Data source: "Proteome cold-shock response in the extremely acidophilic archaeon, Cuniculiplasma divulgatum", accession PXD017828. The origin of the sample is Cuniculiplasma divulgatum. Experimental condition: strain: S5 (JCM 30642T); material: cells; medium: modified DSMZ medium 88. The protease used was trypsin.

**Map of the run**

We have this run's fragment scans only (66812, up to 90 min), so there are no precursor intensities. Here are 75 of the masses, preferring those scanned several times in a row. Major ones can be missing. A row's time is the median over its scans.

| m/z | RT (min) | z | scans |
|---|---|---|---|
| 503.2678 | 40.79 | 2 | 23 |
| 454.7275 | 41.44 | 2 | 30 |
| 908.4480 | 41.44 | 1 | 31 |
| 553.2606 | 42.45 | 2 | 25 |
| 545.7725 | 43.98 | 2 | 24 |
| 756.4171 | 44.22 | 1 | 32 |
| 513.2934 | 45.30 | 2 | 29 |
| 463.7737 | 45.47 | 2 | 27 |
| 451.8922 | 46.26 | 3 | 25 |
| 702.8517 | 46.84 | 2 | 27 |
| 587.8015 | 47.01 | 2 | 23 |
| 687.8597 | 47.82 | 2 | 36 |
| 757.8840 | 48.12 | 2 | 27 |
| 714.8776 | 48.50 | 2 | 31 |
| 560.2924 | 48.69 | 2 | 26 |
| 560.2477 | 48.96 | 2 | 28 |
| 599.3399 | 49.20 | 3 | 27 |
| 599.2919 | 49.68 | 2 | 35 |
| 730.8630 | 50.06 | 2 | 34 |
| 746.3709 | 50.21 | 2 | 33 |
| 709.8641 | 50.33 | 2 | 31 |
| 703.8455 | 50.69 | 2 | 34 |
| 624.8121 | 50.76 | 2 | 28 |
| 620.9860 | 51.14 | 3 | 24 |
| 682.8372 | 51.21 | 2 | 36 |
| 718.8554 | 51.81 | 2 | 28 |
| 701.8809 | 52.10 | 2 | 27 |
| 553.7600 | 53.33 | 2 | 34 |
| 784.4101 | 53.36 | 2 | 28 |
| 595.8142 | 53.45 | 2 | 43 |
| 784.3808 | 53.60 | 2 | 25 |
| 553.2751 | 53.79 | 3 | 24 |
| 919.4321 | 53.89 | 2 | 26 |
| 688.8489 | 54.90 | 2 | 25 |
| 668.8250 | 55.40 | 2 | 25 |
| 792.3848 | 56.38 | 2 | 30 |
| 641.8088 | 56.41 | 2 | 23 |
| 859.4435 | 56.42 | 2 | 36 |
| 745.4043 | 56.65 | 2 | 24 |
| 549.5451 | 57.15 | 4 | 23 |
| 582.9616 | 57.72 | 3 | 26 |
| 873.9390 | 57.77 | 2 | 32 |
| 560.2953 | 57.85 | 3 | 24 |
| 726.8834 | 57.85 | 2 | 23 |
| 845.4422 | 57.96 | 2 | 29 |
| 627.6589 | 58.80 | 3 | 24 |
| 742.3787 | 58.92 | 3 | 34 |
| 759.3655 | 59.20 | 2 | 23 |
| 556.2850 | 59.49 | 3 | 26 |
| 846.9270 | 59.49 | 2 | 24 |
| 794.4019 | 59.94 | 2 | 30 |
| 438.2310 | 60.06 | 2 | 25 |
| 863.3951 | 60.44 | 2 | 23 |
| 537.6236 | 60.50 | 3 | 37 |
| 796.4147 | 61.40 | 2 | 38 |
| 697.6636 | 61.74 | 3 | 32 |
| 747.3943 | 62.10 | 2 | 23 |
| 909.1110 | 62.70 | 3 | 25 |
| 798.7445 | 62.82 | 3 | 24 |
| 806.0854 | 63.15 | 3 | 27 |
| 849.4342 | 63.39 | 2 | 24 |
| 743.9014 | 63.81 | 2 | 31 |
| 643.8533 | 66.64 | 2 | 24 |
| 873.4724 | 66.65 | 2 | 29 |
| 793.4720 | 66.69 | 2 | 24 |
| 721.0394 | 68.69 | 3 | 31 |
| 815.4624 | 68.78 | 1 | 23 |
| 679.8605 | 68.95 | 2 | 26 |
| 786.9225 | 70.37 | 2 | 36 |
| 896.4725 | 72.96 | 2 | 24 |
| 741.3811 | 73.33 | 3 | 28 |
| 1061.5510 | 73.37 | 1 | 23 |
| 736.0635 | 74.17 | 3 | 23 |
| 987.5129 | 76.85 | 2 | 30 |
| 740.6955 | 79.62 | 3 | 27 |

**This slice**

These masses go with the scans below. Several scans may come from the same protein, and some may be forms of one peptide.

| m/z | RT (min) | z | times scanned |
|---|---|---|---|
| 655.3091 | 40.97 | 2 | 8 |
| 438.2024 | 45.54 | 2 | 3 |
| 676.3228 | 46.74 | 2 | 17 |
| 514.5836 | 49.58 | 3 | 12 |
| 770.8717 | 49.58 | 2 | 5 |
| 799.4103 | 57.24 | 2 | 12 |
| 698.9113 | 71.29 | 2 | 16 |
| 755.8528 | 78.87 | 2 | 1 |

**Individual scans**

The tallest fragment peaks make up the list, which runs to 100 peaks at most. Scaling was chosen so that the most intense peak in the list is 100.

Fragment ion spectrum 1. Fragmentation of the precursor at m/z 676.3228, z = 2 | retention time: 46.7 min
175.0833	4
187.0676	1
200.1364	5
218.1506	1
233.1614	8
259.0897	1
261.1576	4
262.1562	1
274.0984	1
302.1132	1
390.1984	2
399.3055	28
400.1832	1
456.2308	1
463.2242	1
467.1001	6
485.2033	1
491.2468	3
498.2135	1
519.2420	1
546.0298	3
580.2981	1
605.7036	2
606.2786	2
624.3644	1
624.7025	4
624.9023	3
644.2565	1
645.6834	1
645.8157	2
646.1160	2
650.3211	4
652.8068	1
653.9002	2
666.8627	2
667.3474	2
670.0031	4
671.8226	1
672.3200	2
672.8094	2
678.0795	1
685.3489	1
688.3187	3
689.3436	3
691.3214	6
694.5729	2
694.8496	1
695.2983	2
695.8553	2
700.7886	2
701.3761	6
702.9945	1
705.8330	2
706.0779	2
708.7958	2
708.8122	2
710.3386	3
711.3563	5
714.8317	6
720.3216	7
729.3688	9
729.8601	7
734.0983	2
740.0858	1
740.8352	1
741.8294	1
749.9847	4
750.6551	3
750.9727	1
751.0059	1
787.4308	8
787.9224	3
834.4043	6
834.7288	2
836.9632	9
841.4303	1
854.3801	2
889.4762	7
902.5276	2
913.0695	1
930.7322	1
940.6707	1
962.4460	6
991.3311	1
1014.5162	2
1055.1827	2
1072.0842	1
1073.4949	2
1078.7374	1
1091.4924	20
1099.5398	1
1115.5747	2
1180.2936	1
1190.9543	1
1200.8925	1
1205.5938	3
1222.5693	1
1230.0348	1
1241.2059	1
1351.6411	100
Ions assigned:
ion	m/z
y2	218.1506
y5	491.2468
y6	606.2786
y7	720.3216
y9	962.4460
y10	1091.4924
b2	261.1576
b3	390.1984
b4	519.2420
y10-H2O	1073.4949
a2	233.1614
parent	1351.6411
Best match: FLEEINDSGEAK
How sure: strong, 90%

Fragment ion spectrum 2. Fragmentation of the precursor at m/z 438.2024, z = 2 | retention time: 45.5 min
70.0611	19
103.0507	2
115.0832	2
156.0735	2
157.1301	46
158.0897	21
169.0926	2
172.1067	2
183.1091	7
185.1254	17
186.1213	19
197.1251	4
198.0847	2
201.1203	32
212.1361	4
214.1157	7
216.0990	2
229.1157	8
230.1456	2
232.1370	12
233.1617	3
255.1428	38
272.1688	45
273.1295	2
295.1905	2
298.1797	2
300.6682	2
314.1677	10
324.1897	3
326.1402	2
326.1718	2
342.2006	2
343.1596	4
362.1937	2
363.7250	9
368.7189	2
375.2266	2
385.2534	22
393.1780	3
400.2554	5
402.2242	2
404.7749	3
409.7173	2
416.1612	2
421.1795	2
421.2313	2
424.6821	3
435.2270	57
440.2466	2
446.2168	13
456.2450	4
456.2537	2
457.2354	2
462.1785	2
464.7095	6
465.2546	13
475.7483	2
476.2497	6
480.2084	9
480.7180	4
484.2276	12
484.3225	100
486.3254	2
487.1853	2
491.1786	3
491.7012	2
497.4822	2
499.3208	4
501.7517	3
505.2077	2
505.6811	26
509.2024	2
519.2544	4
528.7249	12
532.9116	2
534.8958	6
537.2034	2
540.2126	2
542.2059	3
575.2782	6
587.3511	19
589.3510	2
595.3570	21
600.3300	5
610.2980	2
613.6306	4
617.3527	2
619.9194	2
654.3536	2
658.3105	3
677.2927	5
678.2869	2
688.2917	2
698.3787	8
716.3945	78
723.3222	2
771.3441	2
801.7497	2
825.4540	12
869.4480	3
Ions assigned:
ion	m/z
y2	232.1370
y5	575.2782
b3	416.1612
y1-NH3	158.0897
a2	273.1295
Best match: NWDIDGR
How sure: moderate, 80%
Other candidates: another sequence or form (very weak, 20%)

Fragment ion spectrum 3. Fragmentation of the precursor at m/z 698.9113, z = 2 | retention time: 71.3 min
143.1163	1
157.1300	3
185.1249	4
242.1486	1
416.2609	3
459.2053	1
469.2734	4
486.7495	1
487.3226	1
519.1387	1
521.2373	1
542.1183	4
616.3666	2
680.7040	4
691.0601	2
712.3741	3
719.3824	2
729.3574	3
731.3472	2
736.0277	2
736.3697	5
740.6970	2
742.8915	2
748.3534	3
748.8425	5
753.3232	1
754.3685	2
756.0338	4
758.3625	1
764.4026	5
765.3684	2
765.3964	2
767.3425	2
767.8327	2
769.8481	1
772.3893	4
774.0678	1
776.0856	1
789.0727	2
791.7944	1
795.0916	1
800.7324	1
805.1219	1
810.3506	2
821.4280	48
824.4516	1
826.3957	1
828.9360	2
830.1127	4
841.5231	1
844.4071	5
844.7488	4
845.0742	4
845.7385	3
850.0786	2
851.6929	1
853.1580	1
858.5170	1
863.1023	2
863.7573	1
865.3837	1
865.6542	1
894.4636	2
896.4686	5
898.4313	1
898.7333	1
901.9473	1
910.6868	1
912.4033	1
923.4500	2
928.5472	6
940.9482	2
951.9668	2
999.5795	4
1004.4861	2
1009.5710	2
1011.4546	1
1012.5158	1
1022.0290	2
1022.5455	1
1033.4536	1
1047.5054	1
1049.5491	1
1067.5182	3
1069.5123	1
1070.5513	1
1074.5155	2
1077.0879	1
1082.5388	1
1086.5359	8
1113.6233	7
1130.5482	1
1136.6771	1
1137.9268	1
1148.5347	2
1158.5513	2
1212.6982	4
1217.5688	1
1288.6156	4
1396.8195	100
Ions assigned:
ion	m/z
y4	487.3226
y5	616.3666
y8	928.5472
y9	999.5795
y10	1113.6233
y11	1212.6982
b2	185.1249
b5	469.2734
b11	1136.6771
parent	1396.8195
Best match: ALVNAALQELLNK
How sure: strong, 90%

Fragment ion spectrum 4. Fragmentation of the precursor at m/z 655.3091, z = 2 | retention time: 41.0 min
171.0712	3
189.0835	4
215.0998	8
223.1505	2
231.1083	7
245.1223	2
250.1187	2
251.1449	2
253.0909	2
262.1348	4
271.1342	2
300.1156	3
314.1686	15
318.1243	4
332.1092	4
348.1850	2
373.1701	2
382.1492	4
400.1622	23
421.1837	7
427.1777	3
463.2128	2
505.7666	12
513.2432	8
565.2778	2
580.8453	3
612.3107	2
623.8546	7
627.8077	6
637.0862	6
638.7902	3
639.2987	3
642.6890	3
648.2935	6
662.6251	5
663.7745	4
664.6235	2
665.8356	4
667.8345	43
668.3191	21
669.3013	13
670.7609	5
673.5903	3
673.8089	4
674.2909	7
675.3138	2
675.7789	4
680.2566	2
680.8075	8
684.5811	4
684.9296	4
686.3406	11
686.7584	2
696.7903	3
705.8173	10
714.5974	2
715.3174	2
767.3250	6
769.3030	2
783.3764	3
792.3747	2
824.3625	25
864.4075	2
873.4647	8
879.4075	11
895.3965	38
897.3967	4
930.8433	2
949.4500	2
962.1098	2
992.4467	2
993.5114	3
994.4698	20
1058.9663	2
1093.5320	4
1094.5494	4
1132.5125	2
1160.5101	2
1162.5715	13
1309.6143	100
Ions assigned:
ion	m/z
y3	348.1850
y7	792.3747
y8	879.4075
y10	1093.5320
b3	318.1243
b3-H2O	300.1156
a2	189.0835
parent	1309.6143
Best match: SETLSDSIENSK
How sure: strong, 90%

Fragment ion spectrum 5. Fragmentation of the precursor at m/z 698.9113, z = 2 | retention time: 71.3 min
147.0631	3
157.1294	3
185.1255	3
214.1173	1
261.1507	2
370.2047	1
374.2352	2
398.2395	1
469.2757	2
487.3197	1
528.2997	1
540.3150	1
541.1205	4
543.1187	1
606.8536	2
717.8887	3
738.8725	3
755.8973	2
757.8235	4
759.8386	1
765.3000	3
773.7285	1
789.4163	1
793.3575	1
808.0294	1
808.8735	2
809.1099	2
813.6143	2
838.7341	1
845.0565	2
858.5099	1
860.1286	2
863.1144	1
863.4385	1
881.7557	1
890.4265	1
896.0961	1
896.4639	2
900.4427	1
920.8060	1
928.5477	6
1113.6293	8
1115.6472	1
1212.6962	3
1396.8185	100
The same precursor as scan 3 and at about the same time. Shared peaks include that scan's b2, b5, y4, y8, y10 and y11.
Ions assigned:
ion	m/z
y2	261.1507
y3	374.2352
y4	487.3197
y8	928.5477
y10	1113.6293
y11	1212.6962
y11^2+	606.8536
b2	185.1255
b4	398.2395
b5	469.2757
b6	540.3150
parent	1396.8185
Best match: ALVNAALQELLNK
How sure: very strong, 99%

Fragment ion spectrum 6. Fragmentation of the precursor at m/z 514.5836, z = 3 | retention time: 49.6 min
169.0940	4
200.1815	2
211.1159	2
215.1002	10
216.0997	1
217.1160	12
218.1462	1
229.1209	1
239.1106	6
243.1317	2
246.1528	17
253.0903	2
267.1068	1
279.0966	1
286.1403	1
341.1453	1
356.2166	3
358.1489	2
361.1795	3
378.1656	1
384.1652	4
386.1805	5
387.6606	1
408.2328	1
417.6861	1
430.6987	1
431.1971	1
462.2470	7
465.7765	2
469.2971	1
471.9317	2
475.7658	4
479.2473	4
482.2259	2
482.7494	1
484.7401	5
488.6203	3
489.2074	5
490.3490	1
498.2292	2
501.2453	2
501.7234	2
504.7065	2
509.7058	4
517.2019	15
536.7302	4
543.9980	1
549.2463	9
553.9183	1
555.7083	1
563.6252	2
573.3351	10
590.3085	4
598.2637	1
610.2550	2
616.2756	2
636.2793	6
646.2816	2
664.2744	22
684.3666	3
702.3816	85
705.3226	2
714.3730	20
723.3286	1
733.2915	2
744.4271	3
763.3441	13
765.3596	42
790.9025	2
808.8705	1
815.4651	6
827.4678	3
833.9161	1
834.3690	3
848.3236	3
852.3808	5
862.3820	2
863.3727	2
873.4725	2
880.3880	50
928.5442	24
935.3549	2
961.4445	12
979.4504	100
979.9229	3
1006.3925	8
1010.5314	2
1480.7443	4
Ions assigned:
ion	m/z
y4	462.2470
y5	590.3085
b2	243.1317
b5	610.2550
b6	723.3286
b7	852.3808
b4-H2O^2+	239.1106
b6-H2O	705.3226
b7-H2O	834.3690
b7-H2O^2+	417.6861
Best match: EIDHDLEVQGMVR with an M+1 precursor
How sure: weak, 45%
Other candidates: another sequence or form (weak, 55%)

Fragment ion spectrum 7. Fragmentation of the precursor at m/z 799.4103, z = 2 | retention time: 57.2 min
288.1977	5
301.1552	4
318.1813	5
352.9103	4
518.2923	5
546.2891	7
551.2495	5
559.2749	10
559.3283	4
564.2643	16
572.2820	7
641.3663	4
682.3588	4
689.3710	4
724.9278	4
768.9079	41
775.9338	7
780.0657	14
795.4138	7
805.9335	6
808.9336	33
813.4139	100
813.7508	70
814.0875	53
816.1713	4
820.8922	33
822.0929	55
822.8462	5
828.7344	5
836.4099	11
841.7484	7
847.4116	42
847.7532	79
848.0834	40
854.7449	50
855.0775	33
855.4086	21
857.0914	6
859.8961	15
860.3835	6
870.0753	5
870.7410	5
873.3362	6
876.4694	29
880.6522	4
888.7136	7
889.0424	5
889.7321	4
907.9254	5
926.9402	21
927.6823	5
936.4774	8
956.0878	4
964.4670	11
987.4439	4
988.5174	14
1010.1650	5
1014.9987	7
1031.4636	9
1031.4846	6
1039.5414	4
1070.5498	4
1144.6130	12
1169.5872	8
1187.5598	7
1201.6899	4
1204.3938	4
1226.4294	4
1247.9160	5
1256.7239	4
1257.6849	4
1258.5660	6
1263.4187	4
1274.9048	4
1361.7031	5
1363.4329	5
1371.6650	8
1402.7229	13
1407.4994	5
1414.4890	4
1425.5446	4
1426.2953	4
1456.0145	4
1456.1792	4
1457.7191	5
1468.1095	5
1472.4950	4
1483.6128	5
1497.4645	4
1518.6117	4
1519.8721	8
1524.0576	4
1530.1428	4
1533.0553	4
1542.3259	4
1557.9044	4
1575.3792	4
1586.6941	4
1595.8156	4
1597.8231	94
Ions assigned:
ion	m/z
y5	559.2749
y8	987.4439
y11	1258.5660
y12	1371.6650
b9	1039.5414
y7-H2O	855.4086
parent	1597.8231
Best match: ILLAEANQWPEDAK
How sure: strong, 90%

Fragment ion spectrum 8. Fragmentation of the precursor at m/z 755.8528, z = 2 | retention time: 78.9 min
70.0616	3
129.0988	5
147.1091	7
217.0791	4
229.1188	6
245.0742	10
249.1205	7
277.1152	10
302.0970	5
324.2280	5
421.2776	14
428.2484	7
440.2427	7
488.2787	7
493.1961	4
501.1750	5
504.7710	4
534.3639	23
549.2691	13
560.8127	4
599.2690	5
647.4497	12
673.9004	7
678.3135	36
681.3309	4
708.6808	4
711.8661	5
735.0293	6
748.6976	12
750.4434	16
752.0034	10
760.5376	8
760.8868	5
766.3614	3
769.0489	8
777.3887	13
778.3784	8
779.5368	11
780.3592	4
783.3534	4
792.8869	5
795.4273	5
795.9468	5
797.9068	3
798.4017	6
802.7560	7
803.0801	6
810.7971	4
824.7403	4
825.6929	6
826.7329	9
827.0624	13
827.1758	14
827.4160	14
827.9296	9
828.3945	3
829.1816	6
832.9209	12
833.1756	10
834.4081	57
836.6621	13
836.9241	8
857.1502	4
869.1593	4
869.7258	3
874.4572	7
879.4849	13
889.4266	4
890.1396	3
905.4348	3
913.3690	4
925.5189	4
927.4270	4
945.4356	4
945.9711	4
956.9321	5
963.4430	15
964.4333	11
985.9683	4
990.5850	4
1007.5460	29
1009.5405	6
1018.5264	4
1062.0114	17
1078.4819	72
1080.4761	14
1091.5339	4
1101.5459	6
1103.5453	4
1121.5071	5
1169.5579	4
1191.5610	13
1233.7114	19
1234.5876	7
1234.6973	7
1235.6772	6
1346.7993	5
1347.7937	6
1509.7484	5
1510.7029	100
Ions assigned:
ion	m/z
y6	778.3784
y9	1121.5071
y10	1234.5876
b2	277.1152
a2	249.1205
parent	1510.7029
Best match: FELDDIMEELEK
How sure: very weak, 30%
Other candidates: another sequence or form (moderate, 70%)

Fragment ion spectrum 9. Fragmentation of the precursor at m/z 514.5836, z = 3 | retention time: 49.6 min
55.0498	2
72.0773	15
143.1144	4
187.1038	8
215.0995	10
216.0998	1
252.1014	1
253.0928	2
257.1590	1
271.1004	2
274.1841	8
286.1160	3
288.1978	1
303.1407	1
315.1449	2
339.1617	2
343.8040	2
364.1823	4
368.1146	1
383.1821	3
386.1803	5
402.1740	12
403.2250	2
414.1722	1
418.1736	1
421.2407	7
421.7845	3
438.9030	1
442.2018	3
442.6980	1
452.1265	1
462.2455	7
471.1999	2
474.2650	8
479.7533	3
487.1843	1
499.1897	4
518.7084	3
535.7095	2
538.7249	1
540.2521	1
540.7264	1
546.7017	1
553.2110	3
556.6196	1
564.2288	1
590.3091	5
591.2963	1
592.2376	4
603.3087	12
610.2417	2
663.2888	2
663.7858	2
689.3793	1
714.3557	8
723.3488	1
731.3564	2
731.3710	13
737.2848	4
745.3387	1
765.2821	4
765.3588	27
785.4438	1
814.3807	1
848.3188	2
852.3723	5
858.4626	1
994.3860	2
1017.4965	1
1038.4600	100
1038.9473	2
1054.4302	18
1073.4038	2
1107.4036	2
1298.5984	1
Ions assigned:
ion	m/z
y2	274.1841
y4	462.2455
y5	590.3091
y6	689.3793
y11	1298.5984
b5	610.2417
b7	852.3723
b9^2+	540.2521
y2-NH3	257.1590
b5-H2O	592.2376
Best match: EIDHDLEVQGMVR with an M+1 precursor
How sure: moderate, 75%
Other candidates: another sequence or form (very weak, 25%)

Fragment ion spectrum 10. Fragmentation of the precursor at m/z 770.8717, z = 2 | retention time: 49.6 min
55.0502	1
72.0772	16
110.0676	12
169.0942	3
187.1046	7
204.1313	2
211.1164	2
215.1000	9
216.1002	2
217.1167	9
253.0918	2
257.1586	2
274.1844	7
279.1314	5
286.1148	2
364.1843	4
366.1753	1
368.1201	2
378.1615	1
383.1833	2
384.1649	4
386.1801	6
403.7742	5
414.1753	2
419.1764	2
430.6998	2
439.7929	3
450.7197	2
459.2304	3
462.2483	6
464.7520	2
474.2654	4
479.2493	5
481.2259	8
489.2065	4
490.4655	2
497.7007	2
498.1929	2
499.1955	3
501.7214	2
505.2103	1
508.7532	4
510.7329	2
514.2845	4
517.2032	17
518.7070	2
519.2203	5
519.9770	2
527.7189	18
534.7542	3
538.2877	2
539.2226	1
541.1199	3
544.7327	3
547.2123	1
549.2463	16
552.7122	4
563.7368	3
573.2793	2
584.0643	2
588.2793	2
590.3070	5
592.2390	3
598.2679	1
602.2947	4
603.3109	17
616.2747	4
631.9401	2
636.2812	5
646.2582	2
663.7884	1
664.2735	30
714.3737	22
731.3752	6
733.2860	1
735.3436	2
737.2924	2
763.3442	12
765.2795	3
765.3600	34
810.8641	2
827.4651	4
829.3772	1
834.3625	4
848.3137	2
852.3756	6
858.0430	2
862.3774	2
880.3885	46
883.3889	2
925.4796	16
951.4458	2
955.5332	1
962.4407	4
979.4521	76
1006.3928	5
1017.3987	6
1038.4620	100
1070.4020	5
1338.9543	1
Ions assigned:
ion	m/z
y2	274.1844
y4	462.2483
y5	590.3070
b7	852.3756
b8	951.4458
y2-NH3	257.1586
y5-NH3	573.2793
b5-H2O	592.2390
b7-H2O	834.3625
Best match: EIDHDLEVQGMVR
How sure: strong, 90%

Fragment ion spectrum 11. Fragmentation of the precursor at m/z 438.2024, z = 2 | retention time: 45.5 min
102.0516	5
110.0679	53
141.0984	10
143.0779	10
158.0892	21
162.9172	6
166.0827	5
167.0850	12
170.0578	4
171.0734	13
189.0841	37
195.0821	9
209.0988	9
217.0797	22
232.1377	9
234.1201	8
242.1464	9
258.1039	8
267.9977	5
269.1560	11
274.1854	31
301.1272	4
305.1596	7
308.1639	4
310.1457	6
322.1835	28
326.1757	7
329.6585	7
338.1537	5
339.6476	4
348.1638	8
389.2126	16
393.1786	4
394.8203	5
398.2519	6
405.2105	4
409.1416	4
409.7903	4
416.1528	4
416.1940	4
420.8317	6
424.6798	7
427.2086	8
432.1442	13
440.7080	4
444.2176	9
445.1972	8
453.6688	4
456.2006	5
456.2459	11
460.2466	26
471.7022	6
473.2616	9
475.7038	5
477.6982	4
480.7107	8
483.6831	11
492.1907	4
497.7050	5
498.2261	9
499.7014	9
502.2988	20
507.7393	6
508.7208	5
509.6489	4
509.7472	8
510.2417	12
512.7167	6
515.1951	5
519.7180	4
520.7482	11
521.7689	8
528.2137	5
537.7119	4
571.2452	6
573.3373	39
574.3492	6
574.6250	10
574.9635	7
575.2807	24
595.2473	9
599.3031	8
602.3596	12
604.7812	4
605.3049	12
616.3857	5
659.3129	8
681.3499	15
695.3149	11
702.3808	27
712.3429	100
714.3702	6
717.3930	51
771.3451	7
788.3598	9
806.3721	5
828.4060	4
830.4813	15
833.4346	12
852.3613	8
Ions assigned:
ion	m/z
y2	232.1377
y4	460.2466
b2	301.1272
b3	416.1528
y1-NH3	158.0892
Best match: NWDIDGR
How sure: strong, 90%

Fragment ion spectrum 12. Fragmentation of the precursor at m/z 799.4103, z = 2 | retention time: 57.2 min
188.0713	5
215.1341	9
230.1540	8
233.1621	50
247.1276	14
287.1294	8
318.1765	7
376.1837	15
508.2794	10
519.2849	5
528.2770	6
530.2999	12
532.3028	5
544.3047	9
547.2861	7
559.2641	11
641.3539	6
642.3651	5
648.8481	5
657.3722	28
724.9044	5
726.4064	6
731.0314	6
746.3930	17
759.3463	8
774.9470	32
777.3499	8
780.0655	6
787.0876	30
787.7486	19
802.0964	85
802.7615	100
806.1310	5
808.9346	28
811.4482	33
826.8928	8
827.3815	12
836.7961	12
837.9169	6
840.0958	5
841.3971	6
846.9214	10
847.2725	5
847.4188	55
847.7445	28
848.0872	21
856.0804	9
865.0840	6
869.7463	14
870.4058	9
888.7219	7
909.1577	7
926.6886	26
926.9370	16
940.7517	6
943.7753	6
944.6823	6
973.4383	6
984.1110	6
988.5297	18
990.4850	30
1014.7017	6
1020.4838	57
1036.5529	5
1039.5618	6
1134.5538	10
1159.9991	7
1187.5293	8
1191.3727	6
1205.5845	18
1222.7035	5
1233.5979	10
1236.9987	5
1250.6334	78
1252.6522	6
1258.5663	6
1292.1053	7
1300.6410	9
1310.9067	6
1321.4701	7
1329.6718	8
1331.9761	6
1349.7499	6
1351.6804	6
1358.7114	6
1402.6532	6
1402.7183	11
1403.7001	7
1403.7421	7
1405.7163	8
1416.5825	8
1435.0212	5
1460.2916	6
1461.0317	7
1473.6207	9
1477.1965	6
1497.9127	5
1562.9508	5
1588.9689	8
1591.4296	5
Same precursor as scan 7 and at about the same time. Shared peaks include scan 7's b9, y5 and y11.
Ions assigned:
ion	m/z
y5	559.2641
y10	1187.5293
y11	1258.5663
b9	1039.5618
Best match: ILLAEANQWPEDAK
How sure: weak, 60%
Other candidates: another sequence or form (weak, 40%)

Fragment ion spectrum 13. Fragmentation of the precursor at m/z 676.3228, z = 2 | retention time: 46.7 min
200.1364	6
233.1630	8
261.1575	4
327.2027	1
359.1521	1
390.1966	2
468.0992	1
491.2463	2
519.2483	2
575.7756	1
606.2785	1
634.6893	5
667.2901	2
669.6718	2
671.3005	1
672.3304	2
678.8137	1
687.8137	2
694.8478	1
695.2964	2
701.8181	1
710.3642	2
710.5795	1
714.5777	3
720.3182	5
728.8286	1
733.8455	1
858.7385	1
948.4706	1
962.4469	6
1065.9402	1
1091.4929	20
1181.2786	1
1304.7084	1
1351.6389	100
Same precursor as scan 1 and at about the same time. Recurring here: that scan's b2, b3, b4, y5, y6, y7, y9 and y10.
Ions assigned:
ion	m/z
y5	491.2463
y6	606.2785
y7	720.3182
y9	962.4469
y10	1091.4929
b2	261.1575
b3	390.1966
b4	519.2483
a2	233.1630
parent	1351.6389
Best match: FLEEINDSGEAK
How sure: very strong, 99%

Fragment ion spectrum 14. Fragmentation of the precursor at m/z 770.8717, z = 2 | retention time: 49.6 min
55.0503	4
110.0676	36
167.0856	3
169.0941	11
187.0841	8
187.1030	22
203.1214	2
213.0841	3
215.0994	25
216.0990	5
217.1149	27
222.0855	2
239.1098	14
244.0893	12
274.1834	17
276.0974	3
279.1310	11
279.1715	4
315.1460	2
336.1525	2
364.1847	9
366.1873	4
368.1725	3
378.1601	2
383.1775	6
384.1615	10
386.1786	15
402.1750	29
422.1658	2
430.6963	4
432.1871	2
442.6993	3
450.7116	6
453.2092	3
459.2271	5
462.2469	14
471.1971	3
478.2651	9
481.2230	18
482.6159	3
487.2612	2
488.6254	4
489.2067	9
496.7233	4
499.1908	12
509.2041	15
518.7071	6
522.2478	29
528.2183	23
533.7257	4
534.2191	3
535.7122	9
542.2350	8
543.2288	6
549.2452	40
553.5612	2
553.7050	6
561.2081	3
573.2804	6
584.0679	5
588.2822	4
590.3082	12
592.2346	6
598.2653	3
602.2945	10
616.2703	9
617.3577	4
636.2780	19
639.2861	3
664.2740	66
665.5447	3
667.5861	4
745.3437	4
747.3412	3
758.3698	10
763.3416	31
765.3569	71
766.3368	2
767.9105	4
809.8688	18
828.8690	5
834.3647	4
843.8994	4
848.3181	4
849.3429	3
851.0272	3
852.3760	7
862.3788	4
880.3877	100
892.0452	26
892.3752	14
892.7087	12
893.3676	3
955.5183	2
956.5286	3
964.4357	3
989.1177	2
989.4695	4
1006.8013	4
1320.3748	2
The same precursor as scan 10 and at about the same time. Shared peaks include that scan's b7, y2, y4 and y5.
Ions assigned:
ion	m/z
y2	274.1834
y4	462.2469
y5	590.3082
b7	852.3760
y5-NH3	573.2804
b5-H2O	592.2346
b7-H2O	834.3647
Best match: EIDHDLEVQGMVR
How sure: strong, 90%

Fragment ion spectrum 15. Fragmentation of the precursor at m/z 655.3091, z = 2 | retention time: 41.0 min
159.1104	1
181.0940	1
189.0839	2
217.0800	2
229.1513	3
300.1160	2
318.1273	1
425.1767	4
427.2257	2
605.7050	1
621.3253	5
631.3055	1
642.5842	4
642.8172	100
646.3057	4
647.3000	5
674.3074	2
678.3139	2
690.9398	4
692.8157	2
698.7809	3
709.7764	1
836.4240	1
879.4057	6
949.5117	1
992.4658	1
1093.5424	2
The same precursor as scan 4 and at about the same time. The peaks in common include scan 4's b3, y8 and y10.
Ions assigned:
ion	m/z
y8	879.4057
y10	1093.5424
b2	217.0800
b3	318.1273
b3-H2O	300.1160
a2	189.0839
parent-H2O^2+	646.3057
Best match: SETLSDSIENSK
How sure: strong, 90%

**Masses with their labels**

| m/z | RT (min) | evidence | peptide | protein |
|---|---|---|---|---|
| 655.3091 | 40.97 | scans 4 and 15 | SETLSDSIENSK | ileS |
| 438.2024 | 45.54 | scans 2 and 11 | NWDIDGR | ileS |
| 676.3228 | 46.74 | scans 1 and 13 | FLEEINDSGEAK | ileS |
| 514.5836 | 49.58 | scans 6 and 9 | EIDHDLEVQGMVR with an M+1 precursor (uncertain) | ileS, if the peptide is right |
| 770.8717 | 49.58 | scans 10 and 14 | EIDHDLEVQGMVR | ileS |
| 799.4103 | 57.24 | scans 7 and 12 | ILLAEANQWPEDAK | maltose alpha-D-glucosyltransferase (A0A1N5WQB6) |
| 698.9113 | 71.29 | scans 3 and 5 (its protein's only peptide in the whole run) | ALVNAALQELLNK | Transcriptional regulator, HTH domain (A0A1N5SHJ7) (rests on one peptide) |
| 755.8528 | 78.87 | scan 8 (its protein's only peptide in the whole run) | FELDDIMEELEK (only a guess) | Periplasmic substrate-binding protein (A0A1N5WKY2), if the peptide is right (rests on one peptide) |

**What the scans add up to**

- Scans 1, 4, 10, 11, 13, 14 and 15: 4 peptides of Isoleucine--tRNA ligase (ileS, A0A1N5V1Q6). These scans cover residues 876-887, 932-944, 988-999 and 1011-1017 of its 1026 residues. Scans 2, 6 and 9 may belong here too.